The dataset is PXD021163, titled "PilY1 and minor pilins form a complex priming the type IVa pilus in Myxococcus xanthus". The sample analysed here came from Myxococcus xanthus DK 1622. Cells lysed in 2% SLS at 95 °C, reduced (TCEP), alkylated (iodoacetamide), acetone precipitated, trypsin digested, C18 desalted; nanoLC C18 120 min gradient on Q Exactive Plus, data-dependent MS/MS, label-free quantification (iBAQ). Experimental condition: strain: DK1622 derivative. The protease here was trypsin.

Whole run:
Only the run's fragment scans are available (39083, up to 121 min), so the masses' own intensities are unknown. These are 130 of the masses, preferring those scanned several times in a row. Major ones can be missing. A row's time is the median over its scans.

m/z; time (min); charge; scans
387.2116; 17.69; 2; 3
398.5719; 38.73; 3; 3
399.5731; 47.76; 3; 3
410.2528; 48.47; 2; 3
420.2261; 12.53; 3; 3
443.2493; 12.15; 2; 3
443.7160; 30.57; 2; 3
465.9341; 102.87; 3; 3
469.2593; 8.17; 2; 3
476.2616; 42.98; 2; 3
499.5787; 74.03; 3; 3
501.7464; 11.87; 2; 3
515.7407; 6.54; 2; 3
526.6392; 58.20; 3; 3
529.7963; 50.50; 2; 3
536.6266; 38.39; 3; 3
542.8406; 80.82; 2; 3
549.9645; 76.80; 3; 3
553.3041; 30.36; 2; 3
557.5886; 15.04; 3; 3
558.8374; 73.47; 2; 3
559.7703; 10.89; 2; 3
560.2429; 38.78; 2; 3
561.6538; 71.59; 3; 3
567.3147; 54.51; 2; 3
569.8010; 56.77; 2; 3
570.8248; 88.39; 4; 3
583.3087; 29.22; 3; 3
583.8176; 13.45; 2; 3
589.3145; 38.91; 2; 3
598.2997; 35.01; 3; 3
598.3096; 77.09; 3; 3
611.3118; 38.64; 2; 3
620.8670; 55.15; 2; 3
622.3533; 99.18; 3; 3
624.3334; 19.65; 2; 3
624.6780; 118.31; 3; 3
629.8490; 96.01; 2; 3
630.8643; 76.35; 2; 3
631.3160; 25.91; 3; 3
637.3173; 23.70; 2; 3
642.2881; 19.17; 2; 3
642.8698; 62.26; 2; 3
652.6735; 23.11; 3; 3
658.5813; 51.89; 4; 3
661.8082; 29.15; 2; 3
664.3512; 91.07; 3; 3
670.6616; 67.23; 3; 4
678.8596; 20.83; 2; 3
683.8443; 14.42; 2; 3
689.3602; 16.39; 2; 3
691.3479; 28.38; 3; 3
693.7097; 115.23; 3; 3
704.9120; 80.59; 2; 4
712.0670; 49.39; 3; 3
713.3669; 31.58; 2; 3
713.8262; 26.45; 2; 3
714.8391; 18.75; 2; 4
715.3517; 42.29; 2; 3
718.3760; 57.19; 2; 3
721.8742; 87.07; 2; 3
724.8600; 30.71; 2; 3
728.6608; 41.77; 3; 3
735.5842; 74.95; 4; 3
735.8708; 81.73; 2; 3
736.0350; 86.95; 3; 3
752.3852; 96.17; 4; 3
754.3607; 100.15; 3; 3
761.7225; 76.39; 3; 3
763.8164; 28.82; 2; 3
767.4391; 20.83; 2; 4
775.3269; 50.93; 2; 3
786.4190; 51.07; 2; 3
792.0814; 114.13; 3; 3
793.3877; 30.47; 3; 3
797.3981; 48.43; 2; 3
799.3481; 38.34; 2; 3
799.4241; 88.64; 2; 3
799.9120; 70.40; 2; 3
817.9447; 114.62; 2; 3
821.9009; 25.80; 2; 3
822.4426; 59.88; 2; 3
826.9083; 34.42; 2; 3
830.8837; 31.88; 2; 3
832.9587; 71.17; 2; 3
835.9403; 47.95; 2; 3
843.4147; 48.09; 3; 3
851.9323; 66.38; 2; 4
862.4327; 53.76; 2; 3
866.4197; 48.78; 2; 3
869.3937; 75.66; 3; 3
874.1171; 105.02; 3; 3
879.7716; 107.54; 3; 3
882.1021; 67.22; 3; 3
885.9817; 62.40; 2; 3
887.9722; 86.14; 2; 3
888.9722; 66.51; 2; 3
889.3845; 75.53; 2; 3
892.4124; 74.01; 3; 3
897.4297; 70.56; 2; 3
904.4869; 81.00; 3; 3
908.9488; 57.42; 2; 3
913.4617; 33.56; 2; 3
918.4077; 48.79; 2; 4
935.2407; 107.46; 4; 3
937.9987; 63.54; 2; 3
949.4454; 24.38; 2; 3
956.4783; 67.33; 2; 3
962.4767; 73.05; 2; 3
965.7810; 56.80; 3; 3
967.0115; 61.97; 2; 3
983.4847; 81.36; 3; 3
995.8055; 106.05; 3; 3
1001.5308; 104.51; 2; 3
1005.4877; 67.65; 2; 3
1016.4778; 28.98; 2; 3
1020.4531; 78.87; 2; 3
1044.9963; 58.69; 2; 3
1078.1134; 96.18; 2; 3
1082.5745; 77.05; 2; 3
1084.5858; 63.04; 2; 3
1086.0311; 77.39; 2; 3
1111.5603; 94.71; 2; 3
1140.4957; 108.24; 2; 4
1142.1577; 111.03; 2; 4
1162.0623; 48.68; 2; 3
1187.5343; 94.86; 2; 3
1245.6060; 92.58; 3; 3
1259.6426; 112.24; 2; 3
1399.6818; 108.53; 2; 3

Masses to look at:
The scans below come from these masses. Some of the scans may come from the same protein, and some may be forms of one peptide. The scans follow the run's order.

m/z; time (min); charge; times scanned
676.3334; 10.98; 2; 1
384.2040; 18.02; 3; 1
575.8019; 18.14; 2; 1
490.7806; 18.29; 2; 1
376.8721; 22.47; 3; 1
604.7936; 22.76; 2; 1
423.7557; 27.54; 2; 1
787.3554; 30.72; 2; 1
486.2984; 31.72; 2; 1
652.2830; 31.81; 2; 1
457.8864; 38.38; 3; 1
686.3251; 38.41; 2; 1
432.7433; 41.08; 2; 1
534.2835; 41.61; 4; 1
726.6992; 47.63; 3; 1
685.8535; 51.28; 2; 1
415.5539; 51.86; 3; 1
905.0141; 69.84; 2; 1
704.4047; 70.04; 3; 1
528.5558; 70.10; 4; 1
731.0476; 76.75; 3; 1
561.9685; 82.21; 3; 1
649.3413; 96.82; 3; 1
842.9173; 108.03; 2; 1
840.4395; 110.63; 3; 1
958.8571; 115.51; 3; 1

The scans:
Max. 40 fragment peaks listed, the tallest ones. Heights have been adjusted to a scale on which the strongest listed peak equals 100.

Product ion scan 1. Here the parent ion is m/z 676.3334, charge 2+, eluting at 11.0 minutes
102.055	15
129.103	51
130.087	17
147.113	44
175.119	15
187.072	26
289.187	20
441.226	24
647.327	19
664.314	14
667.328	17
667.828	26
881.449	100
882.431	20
Fragment matches: {"y1": 147.11, "y3": 289.19, "y7": 647.33, "y9": 881.45, "y9^2": 441.23, "b2": 187.07, "y1-18": 129.10, "y1-17": 130.09, "a1": 102.06, "precursor-18^2": 667.33, "precursor-17^2": 667.83}
Sequence: EGLGNPHATGEAAK
Assignment confidence: 0.90
From: TPR domain protein (MXAN_5766, Q1D0C0)

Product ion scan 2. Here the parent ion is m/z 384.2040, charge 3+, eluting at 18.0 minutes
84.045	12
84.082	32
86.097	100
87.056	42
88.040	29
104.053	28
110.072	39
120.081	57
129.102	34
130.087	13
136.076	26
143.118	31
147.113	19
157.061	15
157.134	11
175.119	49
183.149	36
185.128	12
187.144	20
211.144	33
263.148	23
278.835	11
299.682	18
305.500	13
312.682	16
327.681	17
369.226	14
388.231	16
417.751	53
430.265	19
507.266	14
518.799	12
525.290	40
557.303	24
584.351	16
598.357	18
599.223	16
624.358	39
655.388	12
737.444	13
Fragment matches: {"y1": 175.12, "y3": 388.23, "y4": 525.29, "y4^2": 263.15, "y5": 624.36, "y5^2": 312.68, "y6": 737.44, "y6^2": 369.23, "y7^2": 417.75, "y7^3": 278.84, "a1": 87.06, "internal-PL-28": 183.15, "internal-PL": 211.14, "L/I immonium": 86.10, "D immonium": 88.04, "H immonium": 110.07}
Sequence: NSDPLVHNVR
Assignment confidence: 0.99
From: TonB-dependent receptor (MXAN_5726, Q1D0F9)

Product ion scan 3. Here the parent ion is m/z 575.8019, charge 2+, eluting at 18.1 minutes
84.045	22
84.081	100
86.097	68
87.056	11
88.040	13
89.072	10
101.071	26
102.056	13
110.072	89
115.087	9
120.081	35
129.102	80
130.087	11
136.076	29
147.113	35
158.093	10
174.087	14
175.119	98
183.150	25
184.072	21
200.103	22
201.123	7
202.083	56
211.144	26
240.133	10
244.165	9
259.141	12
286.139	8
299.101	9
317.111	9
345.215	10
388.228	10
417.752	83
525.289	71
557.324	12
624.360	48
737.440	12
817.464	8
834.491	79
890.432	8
The same neutral mass as scan 2, at another charge and at about the same time. Shared peaks include scan 2's y1, y3, y4, y5, y6 and y7^2.
Fragment matches: {"y1": 175.12, "y3": 388.23, "y4": 525.29, "y5": 624.36, "y6": 737.44, "y7": 834.49, "y7^2": 417.75, "b2": 202.08, "b3": 317.11, "y1-17": 158.09, "y7-17": 817.46, "b2-18": 184.07, "b3-18": 299.10, "a1": 87.06, "a2": 174.09, "internal-PL-28": 183.15, "internal-PL": 211.14, "L/I immonium": 86.10, "D immonium": 88.04, "H immonium": 110.07}
Sequence: NSDPLVHNVR
Assignment confidence: 0.99
From: TonB-dependent receptor (MXAN_5726, Q1D0F9)

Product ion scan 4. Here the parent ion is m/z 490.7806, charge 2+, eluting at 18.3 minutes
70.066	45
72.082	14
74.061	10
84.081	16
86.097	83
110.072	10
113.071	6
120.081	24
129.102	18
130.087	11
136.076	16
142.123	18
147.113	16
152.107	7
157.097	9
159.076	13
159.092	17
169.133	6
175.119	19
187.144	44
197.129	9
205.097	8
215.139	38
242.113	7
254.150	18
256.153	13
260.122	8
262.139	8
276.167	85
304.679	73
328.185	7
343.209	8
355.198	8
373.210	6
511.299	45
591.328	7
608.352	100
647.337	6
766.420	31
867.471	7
Fragment matches: {"y1": 175.12, "y3": 343.21, "y5": 511.30, "y5^2": 256.15, "y6": 608.35, "y6^2": 304.68, "y8": 766.42, "y9": 867.47, "b2": 215.14, "b4": 373.21, "y6-17": 591.33, "b2-18": 197.13, "b3-18": 254.15, "a2": 187.14, "internal-TG": 159.08, "internal-TGT-18": 242.11, "internal-TGT": 260.12, "P immonium": 70.07, "T immonium": 74.06, "L/I immonium": 86.10}
Sequence: LTGTPPAPAR
Assignment confidence: 0.99
From: TonB-dependent receptor (MXAN_5726, Q1D0F9)

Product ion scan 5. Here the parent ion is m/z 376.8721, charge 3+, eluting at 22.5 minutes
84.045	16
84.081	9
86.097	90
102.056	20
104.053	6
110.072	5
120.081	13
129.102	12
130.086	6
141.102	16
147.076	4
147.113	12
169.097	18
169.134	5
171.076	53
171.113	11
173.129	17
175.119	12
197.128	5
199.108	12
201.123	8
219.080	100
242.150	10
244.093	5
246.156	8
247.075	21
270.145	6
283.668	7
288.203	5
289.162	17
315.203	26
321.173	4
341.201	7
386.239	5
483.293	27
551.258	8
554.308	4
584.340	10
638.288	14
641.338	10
Fragment matches: {"y1": 175.12, "y2": 288.20, "y4": 554.31, "y5": 641.34, "y5^2": 321.17, "b2": 201.12, "b3-18": 270.15, "a2": 173.13, "E-18 immonium": 84.05, "L/I immonium": 86.10, "E immonium": 102.06, "H immonium": 110.07}
Sequence: LSSSLSHEIR
Assignment confidence: 0.99
From: histidine kinase (mrpA, Q1D246)

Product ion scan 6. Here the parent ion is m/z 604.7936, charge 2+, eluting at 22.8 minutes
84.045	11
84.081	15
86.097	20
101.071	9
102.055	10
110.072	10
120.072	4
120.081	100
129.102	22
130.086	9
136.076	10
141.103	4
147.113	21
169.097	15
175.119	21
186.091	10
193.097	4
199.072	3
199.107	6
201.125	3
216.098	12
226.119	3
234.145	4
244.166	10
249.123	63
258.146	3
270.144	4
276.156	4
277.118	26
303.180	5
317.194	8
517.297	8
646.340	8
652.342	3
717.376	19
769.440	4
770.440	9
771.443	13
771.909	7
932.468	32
Fragment matches: {"y1": 147.11, "y2": 276.16, "y4": 517.30, "y5": 646.34, "y6": 717.38, "y8": 932.47, "b2": 277.12, "y1-18": 129.10, "y1-17": 130.09, "y2-18": 258.15, "a2": 249.12, "internal-SQ": 216.10, "E-18 immonium": 84.05, "K-17 immonium": 84.08, "L/I immonium": 86.10, "Q immonium": 101.07, "E immonium": 102.06, "F immonium": 120.08}
Sequence: FESQAEQLEK
Assignment confidence: 0.99
From: Uncharacterized protein (BHS09_35405, A0AAE6G864)

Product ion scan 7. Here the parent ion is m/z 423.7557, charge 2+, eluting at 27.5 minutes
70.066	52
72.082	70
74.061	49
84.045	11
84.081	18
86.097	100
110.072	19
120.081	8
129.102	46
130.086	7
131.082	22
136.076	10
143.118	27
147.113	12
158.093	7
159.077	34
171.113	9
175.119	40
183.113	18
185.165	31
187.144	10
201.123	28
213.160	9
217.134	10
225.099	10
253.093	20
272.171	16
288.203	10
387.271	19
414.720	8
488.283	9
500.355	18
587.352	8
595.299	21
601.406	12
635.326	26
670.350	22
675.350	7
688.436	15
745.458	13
Fragment matches: {"y1": 175.12, "y2": 288.20, "y3": 387.27, "y4": 500.36, "y5": 601.41, "y6": 688.44, "y7": 745.46, "b2": 159.08, "y1-17": 158.09, "a1": 74.06, "a2": 131.08, "internal-LV-28": 185.17, "internal-LV": 213.16, "V immonium": 72.08, "L/I immonium": 86.10}
Sequence: TGSTLVIR
Assignment confidence: 0.99
From: TonB-dependent receptor (MXAN_5726, Q1D0F9)

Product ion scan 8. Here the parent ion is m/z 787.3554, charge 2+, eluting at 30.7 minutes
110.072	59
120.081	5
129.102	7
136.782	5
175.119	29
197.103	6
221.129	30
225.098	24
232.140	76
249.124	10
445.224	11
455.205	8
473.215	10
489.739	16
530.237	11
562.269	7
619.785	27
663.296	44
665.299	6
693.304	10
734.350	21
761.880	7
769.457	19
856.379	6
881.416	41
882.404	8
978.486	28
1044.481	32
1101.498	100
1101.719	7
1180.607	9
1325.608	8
Fragment matches: {"y1": 175.12, "y2": 232.14, "y6": 562.27, "y7": 663.30, "y8": 734.35, "y9": 881.42, "y10": 1044.48, "y11": 1101.50, "y12^2": 619.79, "y13": 1325.61, "b2": 249.12, "b4": 473.22, "b5": 530.24, "b6": 693.30, "b4-18": 455.21, "a2": 221.13, "a4": 445.22, "internal-SH-28": 197.10, "internal-SH": 225.10, "H immonium": 110.07, "F immonium": 120.08}
Sequence: TFSHGYFATSGADGR
Assignment confidence: 0.99
From: TonB-dependent receptor (MXAN_5726, Q1D0F9)

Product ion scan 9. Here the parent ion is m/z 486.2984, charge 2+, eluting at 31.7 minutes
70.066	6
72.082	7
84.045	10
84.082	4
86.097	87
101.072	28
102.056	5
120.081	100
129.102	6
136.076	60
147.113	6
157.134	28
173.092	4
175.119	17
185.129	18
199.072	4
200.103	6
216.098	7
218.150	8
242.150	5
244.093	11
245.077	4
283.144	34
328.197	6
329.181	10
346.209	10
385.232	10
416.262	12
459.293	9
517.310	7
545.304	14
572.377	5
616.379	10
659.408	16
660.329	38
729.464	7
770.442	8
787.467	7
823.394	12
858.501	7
Fragment matches: {"y1": 147.11, "y2": 218.15, "y3": 346.21, "y4": 459.29, "y5": 572.38, "y6": 659.41, "y7": 787.47, "y8": 858.50, "b2": 185.13, "y1-18": 129.10, "y3-18": 328.20, "y3-17": 329.18, "y7-17": 770.44, "y7-18^2": 385.23, "a2": 157.13, "Q-17 immonium": 84.05, "K-17 immonium": 84.08, "L/I immonium": 86.10, "Q immonium": 101.07}
Sequence: LAQSLIQAK
Assignment confidence: 0.99
From: TPR domain protein (MXAN_2435, Q1D9L8)
Looks chimeric with: FYDELQR (2+, m/z 485.74): y1 175.12, y3 416.26, y4 545.30, y5 660.33, y6 823.39

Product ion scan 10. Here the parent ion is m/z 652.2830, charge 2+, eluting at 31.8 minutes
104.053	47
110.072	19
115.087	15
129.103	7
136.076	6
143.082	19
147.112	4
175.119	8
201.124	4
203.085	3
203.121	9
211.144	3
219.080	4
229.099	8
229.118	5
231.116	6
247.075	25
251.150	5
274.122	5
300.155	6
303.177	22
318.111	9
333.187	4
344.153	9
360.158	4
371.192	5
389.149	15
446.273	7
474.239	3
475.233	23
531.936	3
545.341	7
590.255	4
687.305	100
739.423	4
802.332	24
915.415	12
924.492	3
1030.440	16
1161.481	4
Fragment matches: {"y1": 175.12, "y3": 303.18, "y6": 590.26, "y7": 687.31, "y7^2": 344.15, "y8": 802.33, "y9": 915.42, "y10": 1030.44, "y11": 1161.48, "b2": 143.08, "b3": 274.12, "b4": 389.15, "a2": 115.09, "internal-DL-28": 201.12, "internal-AM": 203.09, "internal-MD-28": 219.08, "internal-DL": 229.12, "internal-MD": 247.08, "internal-AMD": 318.11, "internal-MDL": 360.16, "M immonium": 104.05}
Sequence: AAMDLDPDGDGAR
Assignment confidence: 0.99
From: TPR domain protein (MXAN_2435, Q1D9L8)

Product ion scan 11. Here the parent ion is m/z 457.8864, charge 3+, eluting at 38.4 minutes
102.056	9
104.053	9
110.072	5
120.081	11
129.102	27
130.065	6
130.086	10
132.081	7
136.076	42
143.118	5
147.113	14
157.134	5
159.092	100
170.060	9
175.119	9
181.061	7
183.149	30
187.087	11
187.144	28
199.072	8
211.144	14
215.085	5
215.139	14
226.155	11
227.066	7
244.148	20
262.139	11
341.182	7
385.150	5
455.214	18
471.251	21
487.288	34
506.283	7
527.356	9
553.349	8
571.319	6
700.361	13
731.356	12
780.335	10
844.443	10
Fragment matches: {"y1": 147.11, "y2": 262.14, "y4": 487.29, "y4^2": 244.15, "y6": 731.36, "y7": 844.44, "y8^2": 471.25, "y1-18": 129.10, "y1-17": 130.09, "b2-18": 227.07, "a1": 102.06, "internal-PL-28": 183.15, "internal-PL": 211.14, "internal-PK": 226.16, "internal-DPK": 341.18, "internal-PLED": 455.21, "W immonium": 159.09}
Sequence: EDWPLEDPKDK
Assignment confidence: 0.99
From: Arsenate reductase (MXAN_0575, Q1DET0)

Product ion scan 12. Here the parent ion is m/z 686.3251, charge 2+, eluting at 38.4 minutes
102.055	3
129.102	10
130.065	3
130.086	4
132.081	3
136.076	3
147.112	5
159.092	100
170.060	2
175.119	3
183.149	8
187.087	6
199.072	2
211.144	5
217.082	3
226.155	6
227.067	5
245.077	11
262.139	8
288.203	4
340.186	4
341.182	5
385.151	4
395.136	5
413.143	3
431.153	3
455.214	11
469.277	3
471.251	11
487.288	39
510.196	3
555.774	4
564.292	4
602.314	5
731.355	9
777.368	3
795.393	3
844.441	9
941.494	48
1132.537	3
The same neutral mass as scan 11, at another charge and at about the same time. Shared peaks include that scan's y1, y2, y4, y6, y7 and y8^2.
Fragment matches: {"y1": 147.11, "y2": 262.14, "y4": 487.29, "y5": 602.31, "y6": 731.36, "y7": 844.44, "y8": 941.49, "y8^2": 471.25, "y9^2": 564.29, "b2": 245.08, "b3": 431.15, "y1-18": 129.10, "y1-17": 130.09, "y4-18": 469.28, "y9-17^2": 555.77, "b2-18": 227.07, "b3-18": 413.14, "b4-18": 510.20, "a1": 102.06, "a2": 217.08, "internal-PL-28": 183.15, "internal-PL": 211.14, "internal-PK": 226.16, "internal-PLE": 340.19, "internal-DPK": 341.18, "internal-PLED": 455.21, "W immonium": 159.09}
Sequence: EDWPLEDPKDK
Assignment confidence: 0.99
From: Arsenate reductase (MXAN_0575, Q1DET0)

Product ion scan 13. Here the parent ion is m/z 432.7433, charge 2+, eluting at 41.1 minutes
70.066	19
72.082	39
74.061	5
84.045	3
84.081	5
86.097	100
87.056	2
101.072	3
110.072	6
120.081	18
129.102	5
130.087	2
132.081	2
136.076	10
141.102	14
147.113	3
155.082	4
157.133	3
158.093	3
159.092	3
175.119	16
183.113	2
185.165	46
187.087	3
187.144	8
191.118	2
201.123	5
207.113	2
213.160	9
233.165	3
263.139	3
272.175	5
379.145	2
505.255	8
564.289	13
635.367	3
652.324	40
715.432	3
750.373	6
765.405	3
Fragment matches: {"y1": 175.12, "y4": 505.26, "y5": 652.32, "y6": 765.41, "b2": 213.16, "y1-17": 158.09, "a2": 185.17, "internal-FAC(cam)": 379.15, "V immonium": 72.08, "L/I immonium": 86.10, "F immonium": 120.08}
Sequence: VIFAC(cam)VR
Assignment confidence: 0.95
From: Arsenate reductase (MXAN_0575, Q1DET0)

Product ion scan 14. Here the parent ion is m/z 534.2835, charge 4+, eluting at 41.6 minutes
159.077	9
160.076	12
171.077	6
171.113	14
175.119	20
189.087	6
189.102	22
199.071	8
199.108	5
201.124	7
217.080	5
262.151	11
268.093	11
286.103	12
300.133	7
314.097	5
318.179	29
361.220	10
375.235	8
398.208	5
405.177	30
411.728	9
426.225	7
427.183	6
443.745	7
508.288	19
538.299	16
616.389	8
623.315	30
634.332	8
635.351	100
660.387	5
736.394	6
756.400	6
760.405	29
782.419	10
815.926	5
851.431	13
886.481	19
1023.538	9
Fragment matches: {"y1": 175.12, "y3^2": 189.10, "y6": 660.39, "y8": 886.48, "y8^2": 443.75, "y9": 1023.54, "y14^2": 760.41, "b2": 171.11, "y15-17^2": 815.93, "internal-PGDKVH": 634.33}
Sequence: AVSAGTQPGDKVHPEVLAAMR
Assignment confidence: 0.90
From: Arsenate reductase (MXAN_0575, Q1DET0)

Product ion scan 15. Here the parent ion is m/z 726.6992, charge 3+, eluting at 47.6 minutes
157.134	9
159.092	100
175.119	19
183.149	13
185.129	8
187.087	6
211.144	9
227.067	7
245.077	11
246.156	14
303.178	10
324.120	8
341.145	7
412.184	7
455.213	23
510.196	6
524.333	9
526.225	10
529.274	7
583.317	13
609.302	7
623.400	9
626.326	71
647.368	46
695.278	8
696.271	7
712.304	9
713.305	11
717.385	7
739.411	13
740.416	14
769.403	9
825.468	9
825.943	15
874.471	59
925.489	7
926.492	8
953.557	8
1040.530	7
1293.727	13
Compared with scan 11, the neutral mass is about 806.44 Da heavier. Moved by the same mass, divided by the ion's charge: scan 11's y1 to 953.56 (y8 here), y4 to 1293.73 (y11 here), y4^2 to 647.37 (y11^2 here), y8^2 to 874.47 (y15^2 here).
Fragment matches: {"y1": 175.12, "y4": 524.33, "y5": 623.40, "y8": 953.56, "y11": 1293.73, "y11^2": 647.37, "y13^2": 769.40, "y14^2": 825.94, "y15^2": 874.47, "y15^3": 583.32, "b2": 245.08, "b2-18": 227.07, "b4-18": 510.20, "internal-PL-28": 183.15, "internal-PL": 211.14, "internal-PLED": 455.21, "W immonium": 159.09}
Sequence: EDWPLEDPKDKSDVLVHR
Assignment confidence: 0.99
From: Arsenate reductase (MXAN_0575, Q1DET0)

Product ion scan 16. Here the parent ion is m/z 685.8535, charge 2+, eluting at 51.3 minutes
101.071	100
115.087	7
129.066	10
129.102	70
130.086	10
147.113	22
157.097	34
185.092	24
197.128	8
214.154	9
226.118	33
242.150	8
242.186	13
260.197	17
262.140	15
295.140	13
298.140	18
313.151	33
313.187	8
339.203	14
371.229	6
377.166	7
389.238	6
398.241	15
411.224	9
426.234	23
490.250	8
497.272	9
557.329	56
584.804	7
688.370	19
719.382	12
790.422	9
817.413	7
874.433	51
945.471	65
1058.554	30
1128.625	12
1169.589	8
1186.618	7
Fragment matches: {"y1": 147.11, "y2": 260.20, "y3": 389.24, "y5": 557.33, "y6": 688.37, "y7": 817.41, "y8": 874.43, "y9": 945.47, "y10": 1058.55, "y11": 1186.62, "b2": 185.09, "b3": 313.15, "b4": 426.23, "b5": 497.27, "y1-18": 129.10, "y1-17": 130.09, "y2-18": 242.19, "y3-18": 371.23, "y11-17": 1169.59, "y11-18^2": 584.80, "b3-18": 295.14, "a2": 157.10, "a4": 398.24, "internal-AG": 129.07, "internal-QL-28": 214.15, "internal-PQ": 226.12, "internal-QL": 242.15, "internal-PAE": 298.14, "internal-QLA": 313.19, "internal-PQL": 339.20, "internal-PAEL": 411.22, "Q immonium": 101.07}
Sequence: SPQLAGEMPAELK
Assignment confidence: 0.99
From: Phosphoribosyl transferase domain protein (MXAN_1075, Q1DDD8)

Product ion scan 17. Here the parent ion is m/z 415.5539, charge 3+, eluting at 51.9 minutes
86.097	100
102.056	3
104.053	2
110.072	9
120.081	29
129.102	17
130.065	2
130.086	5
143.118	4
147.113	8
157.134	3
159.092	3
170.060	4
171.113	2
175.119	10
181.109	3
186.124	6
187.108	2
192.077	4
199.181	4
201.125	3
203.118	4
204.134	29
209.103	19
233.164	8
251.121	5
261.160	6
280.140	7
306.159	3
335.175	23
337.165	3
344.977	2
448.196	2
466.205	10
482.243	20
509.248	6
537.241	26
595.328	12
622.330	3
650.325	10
Fragment matches: {"y1": 147.11, "y2": 204.13, "y3": 335.18, "y4": 482.24, "y5": 595.33, "b2": 209.10, "b3": 280.14, "b4": 337.17, "b5": 466.21, "b6": 537.24, "b7": 650.33, "y1-18": 129.10, "y1-17": 130.09, "y2-18": 186.12, "y2-17": 187.11, "b5-18": 448.20, "a2": 181.11, "a6": 509.25, "a7": 622.33, "internal-LF-28": 233.16, "internal-LF": 261.16, "L/I immonium": 86.10, "E immonium": 102.06, "M immonium": 104.05, "H immonium": 110.07, "F immonium": 120.08}
Sequence: AHAGEALLFMGK
Assignment confidence: 0.99
From: TPR domain protein (MXAN_2435, Q1D9L8)

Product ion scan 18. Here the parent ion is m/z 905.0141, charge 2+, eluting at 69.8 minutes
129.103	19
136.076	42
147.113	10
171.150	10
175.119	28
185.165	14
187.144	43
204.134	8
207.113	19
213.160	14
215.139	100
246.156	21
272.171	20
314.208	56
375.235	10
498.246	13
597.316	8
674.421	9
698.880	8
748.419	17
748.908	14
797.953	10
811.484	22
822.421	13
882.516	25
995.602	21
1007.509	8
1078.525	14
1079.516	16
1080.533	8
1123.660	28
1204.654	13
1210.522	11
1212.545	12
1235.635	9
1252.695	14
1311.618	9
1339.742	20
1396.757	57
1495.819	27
Fragment matches: {"y1": 175.12, "y3": 375.24, "y6": 674.42, "y7": 811.48, "y8": 882.52, "y9": 995.60, "y11": 1123.66, "y12": 1252.70, "y13": 1339.74, "y14": 1396.76, "y14^2": 698.88, "y15": 1495.82, "y15^2": 748.42, "y16^2": 797.95, "b2": 215.14, "b3": 314.21, "a2": 187.14, "internal-LV-28": 185.17, "internal-LV": 213.16}
Sequence: TLVVGSEGALAHTVVSLR
Assignment confidence: 0.99
From: TonB-dependent receptor (MXAN_5726, Q1D0F9)

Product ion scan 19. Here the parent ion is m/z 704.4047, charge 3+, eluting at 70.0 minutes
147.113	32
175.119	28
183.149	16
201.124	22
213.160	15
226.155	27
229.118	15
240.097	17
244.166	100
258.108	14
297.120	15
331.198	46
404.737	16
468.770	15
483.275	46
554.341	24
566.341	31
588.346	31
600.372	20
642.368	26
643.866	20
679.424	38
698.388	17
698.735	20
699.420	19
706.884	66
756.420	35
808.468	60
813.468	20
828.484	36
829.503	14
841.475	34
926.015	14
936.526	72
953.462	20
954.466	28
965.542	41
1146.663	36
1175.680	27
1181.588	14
Fragment matches: {"y1": 147.11, "y2": 244.17, "y3": 331.20, "y6": 600.37, "y8": 828.48, "y9": 965.54, "y9^2": 483.28, "y11": 1175.68, "y11^2": 588.35, "b6": 566.34, "b7": 679.42, "b8": 808.47, "b8^2": 404.74, "b9": 936.53, "b9^2": 468.77, "b11": 1146.66, "b12^2": 642.37, "b13^2": 706.88, "b14^2": 756.42, "b16^2": 841.48, "y2-18": 226.16, "y12-17^2": 643.87, "b18-17^2": 926.02, "precursor-17^3": 698.74, "internal-EV-28": 201.12, "internal-VL": 213.16, "internal-EV": 229.12, "internal-EQ-18": 240.10, "internal-EQ": 258.11}
Sequence: RPAGALLEQPLHEVLGVSPK
Assignment confidence: 0.99
From: histidine kinase (mrpA, Q1D246)

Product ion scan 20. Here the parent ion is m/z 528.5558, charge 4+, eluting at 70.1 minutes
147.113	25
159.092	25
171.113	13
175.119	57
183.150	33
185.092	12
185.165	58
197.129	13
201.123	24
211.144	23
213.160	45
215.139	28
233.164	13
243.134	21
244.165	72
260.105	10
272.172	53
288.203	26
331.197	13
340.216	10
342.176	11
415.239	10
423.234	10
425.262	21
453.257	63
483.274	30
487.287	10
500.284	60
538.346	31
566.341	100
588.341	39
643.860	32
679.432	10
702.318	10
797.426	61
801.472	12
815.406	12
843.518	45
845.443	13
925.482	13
Same neutral mass as scan 19, at another charge and at about the same time. The peaks in common include scan 19's b6, y1, y2, y3, y9^2 and y11^2.
Fragment matches: {"y1": 147.11, "y2": 244.17, "y3": 331.20, "y5": 487.29, "y9^2": 483.27, "y11^2": 588.34, "b5": 453.26, "b6": 566.34, "b7^2": 340.22, "y12-17^2": 643.86, "a5": 425.26, "a6": 538.35}
Sequence: RPAGALLEQPLHEVLGVSPK
Assignment confidence: 0.90
From: histidine kinase (mrpA, Q1D246)

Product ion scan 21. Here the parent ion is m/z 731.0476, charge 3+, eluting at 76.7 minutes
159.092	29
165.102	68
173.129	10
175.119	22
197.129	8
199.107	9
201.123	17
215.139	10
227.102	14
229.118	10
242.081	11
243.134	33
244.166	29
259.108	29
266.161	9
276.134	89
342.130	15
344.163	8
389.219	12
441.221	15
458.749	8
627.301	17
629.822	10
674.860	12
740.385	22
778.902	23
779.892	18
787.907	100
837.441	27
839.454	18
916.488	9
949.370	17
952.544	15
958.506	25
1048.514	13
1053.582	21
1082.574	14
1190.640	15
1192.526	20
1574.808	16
Fragment matches: {"y1": 175.12, "y3": 441.22, "y4": 627.30, "y5": 740.39, "y6": 839.45, "y7": 952.54, "y8": 1053.58, "y9": 1190.64, "y11^2": 674.86, "y13": 1574.81, "y13^2": 787.91, "y14^2": 837.44, "y16^2": 958.51, "b2": 276.13, "b3": 389.22, "y13-18^2": 778.90, "b2-17": 259.11, "internal-VP": 197.13, "internal-PE-28": 199.11, "internal-EV-28": 201.12, "internal-TL": 215.14, "internal-PE": 227.10, "internal-EV": 229.12, "internal-LE": 243.13, "W immonium": 159.09}
Sequence: FQLEVPEGTHTLVLWHER
Assignment confidence: 0.99
From: TonB-dependent receptor (MXAN_5726, Q1D0F9)

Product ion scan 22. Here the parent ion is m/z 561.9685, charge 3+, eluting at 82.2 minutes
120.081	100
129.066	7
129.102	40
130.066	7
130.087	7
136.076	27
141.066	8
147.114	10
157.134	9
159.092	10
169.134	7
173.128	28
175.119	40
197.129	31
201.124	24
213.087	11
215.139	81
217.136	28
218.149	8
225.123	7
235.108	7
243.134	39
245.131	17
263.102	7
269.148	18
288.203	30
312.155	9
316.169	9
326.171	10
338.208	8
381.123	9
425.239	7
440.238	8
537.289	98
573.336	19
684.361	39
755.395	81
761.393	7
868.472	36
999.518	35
Fragment matches: {"y1": 175.12, "y4": 440.24, "y5": 537.29, "y5^2": 269.15, "y6": 684.36, "y7": 755.40, "y8": 868.47, "y9": 999.52, "b2": 243.13, "b2-18": 225.12, "b3-18": 338.21, "a2": 215.14, "internal-TV-28": 173.13, "internal-TV": 201.12, "internal-MI-28": 217.14, "internal-MI": 245.13, "internal-MIA": 316.17, "F immonium": 120.08}
Sequence: EILETVMIAFPGHAR
Assignment confidence: 0.99
From: TPR domain protein (MXAN_5766, Q1D0C0)

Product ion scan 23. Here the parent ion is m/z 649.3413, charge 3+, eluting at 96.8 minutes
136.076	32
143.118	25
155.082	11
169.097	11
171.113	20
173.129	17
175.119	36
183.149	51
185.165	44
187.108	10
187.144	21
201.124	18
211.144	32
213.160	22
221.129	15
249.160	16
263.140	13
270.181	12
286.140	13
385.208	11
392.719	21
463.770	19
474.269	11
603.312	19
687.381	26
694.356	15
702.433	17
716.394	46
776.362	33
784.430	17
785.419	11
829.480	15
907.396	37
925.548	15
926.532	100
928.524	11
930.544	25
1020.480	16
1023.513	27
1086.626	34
Fragment matches: none
Sequence: no reliable match

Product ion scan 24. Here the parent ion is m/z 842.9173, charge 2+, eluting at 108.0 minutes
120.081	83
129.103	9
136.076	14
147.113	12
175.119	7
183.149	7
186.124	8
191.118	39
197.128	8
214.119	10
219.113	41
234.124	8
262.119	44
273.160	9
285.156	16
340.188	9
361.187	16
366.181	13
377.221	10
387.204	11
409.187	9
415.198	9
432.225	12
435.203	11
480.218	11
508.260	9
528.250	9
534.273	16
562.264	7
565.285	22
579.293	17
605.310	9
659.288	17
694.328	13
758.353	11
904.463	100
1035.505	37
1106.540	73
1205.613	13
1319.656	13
Fragment matches: {"y1": 147.11, "y3": 377.22, "y4": 508.26, "y5": 565.29, "y6": 694.33, "y8": 904.46, "y9": 1035.51, "y10": 1106.54, "y11": 1205.61, "y12": 1319.66, "b2": 219.11, "b3": 366.18, "b5": 579.29, "y1-18": 129.10, "b5-17": 562.26, "a2": 191.12, "internal-NV-28": 186.12, "internal-NV": 214.12, "internal-FN-28": 234.12, "internal-FN": 262.12, "internal-NVA": 285.16, "internal-PLE": 340.19, "internal-FNV": 361.19, "internal-FFN": 409.19, "internal-FNVA": 432.23, "internal-PLEGM": 528.25, "internal-PLEGMM": 659.29, "F immonium": 120.08}
Sequence: AFFNVAMPLEGMMVK
Assignment confidence: 0.99
From: TonB-dependent receptor (MXAN_5726, Q1D0F9)

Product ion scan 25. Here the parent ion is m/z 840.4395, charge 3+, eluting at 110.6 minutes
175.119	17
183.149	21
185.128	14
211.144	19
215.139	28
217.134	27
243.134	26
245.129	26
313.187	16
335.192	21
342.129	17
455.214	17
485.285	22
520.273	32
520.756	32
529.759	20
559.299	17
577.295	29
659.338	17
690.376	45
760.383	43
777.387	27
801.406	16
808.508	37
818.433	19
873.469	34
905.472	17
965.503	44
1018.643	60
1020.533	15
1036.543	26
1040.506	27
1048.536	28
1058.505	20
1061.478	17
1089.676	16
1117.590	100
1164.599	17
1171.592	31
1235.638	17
Fragment matches: {"y3": 335.19, "y5": 520.27, "y7": 690.38, "y8": 818.43, "y9": 965.50, "y10": 1036.54, "y11": 1164.60, "y12": 1235.64, "b10": 1058.51, "b10^2": 529.76, "b11": 1171.59, "y8-17": 801.41, "b10-18": 1040.51, "b10-18^2": 520.76, "b11-18^2": 577.30, "b20-17^2": 1020.53, "internal-LAQ": 313.19}
Sequence: ADGRDVETLTLLAQAFQGLGQTSK
Assignment confidence: 0.90
From: TPR domain protein (MXAN_5766, Q1D0C0)
Looks chimeric with: IELSAAMETDINLPFLTADATGPK (3+, m/z 840.10): b2 243.13, y7 659.34, y8 760.38, y9 873.47, b10 1061.48, y11 1117.59

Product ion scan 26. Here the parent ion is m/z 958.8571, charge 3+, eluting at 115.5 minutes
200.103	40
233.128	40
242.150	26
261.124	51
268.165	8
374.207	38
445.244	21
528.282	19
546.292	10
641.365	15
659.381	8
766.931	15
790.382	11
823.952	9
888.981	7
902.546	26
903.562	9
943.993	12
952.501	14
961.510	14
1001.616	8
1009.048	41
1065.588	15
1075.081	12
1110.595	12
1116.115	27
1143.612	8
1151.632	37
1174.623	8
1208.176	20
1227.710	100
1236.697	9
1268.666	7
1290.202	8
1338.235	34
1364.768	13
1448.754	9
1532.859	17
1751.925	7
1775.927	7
Fragment matches: {"y8": 902.55, "y9": 1001.62, "y11": 1227.71, "y12": 1364.77, "y14": 1532.86, "y14^2": 766.93, "y15^2": 823.95, "y17^2": 952.50, "y18^2": 1009.05, "y19^2": 1065.59, "y20^2": 1116.12, "y21^2": 1151.63, "y22^2": 1208.18, "y24^2": 1338.24, "b2": 200.10, "y17-17^2": 943.99, "internal-PY-28": 233.13, "internal-LQ": 242.15, "internal-PY": 261.12, "internal-VPA": 268.17, "internal-PYL": 374.21, "internal-PYLA": 445.24, "internal-PYLAT": 546.29, "internal-PYLATI": 659.38}
Sequence: AQPYLATILQENPAHPEVPAFLSVLR
Assignment confidence: 0.99
From: TPR domain protein (MXAN_5766, Q1D0C0)

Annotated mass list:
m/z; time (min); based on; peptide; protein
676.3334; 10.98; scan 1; EGLGNPHATGEAAK; TPR domain protein (Q1D0C0)
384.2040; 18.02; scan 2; NSDPLVHNVR; TonB-dependent receptor (Q1D0F9)
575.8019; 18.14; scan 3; NSDPLVHNVR; TonB-dependent receptor (Q1D0F9)
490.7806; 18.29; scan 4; LTGTPPAPAR; TonB-dependent receptor (Q1D0F9)
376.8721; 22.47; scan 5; LSSSLSHEIR; mrpA
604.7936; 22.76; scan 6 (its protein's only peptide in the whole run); FESQAEQLEK; Uncharacterized protein (A0AAE6G864) (rests on one peptide)
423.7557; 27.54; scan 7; TGSTLVIR; TonB-dependent receptor (Q1D0F9)
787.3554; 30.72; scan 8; TFSHGYFATSGADGR; TonB-dependent receptor (Q1D0F9)
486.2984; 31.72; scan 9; LAQSLIQAK; TPR domain protein (Q1D9L8)
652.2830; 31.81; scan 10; AAMDLDPDGDGAR; TPR domain protein (Q1D9L8)
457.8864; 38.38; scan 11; EDWPLEDPKDK; Arsenate reductase (Q1DET0)
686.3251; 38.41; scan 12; EDWPLEDPKDK; Arsenate reductase (Q1DET0)
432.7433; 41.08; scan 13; VIFAC(cam)VR; Arsenate reductase (Q1DET0)
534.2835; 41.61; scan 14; AVSAGTQPGDKVHPEVLAAMR; Arsenate reductase (Q1DET0)
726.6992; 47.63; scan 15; EDWPLEDPKDKSDVLVHR; Arsenate reductase (Q1DET0)
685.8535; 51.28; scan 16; SPQLAGEMPAELK; Phosphoribosyl transferase domain protein (Q1DDD8)
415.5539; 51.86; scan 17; AHAGEALLFMGK; TPR domain protein (Q1D9L8)
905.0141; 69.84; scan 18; TLVVGSEGALAHTVVSLR; TonB-dependent receptor (Q1D0F9)
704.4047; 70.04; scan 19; RPAGALLEQPLHEVLGVSPK; mrpA
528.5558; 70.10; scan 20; RPAGALLEQPLHEVLGVSPK; mrpA
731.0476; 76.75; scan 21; FQLEVPEGTHTLVLWHER; TonB-dependent receptor (Q1D0F9)
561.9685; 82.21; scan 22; EILETVMIAFPGHAR; TPR domain protein (Q1D0C0)
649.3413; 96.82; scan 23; unassigned; -
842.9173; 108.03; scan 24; AFFNVAMPLEGMMVK; TonB-dependent receptor (Q1D0F9)
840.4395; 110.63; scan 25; ADGRDVETLTLLAQAFQGLGQTSK; TPR domain protein (Q1D0C0)
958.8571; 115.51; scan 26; AQPYLATILQENPAHPEVPAFLSVLR; TPR domain protein (Q1D0C0)

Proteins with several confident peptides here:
- Scans 1, 22, 25 and 26: 4 peptides of TPR domain protein (MXAN_5766, Q1D0C0). These scans cover residues 228-251, 414-439, 772-786 and 952-965 of its 1060 residues.
- Scans 2, 3, 4, 7, 8, 18, 21 and 24: 7 peptides of TonB-dependent receptor (MXAN_5726, Q1D0F9). These scans cover residues 71-80, 99-116, 149-166, 174-188 and 214-246 of its 274 residues.
- Scans 5, 19 and 20: 2 peptides of histidine kinase (mrpA, Q1D246). These scans cover residues 49-68 and 132-141 of its 341 residues.
- Scans 9, 10 and 17: 3 peptides of TPR domain protein (MXAN_2435, Q1D9L8). These scans cover residues 98-109 and 119-140 of its 150 residues.
- Scans 11, 12, 13, 14 and 15: 4 peptides of Arsenate reductase (MXAN_0575, Q1DET0). These scans cover residues 4-10, 33-53 and 96-113 of its 135 residues.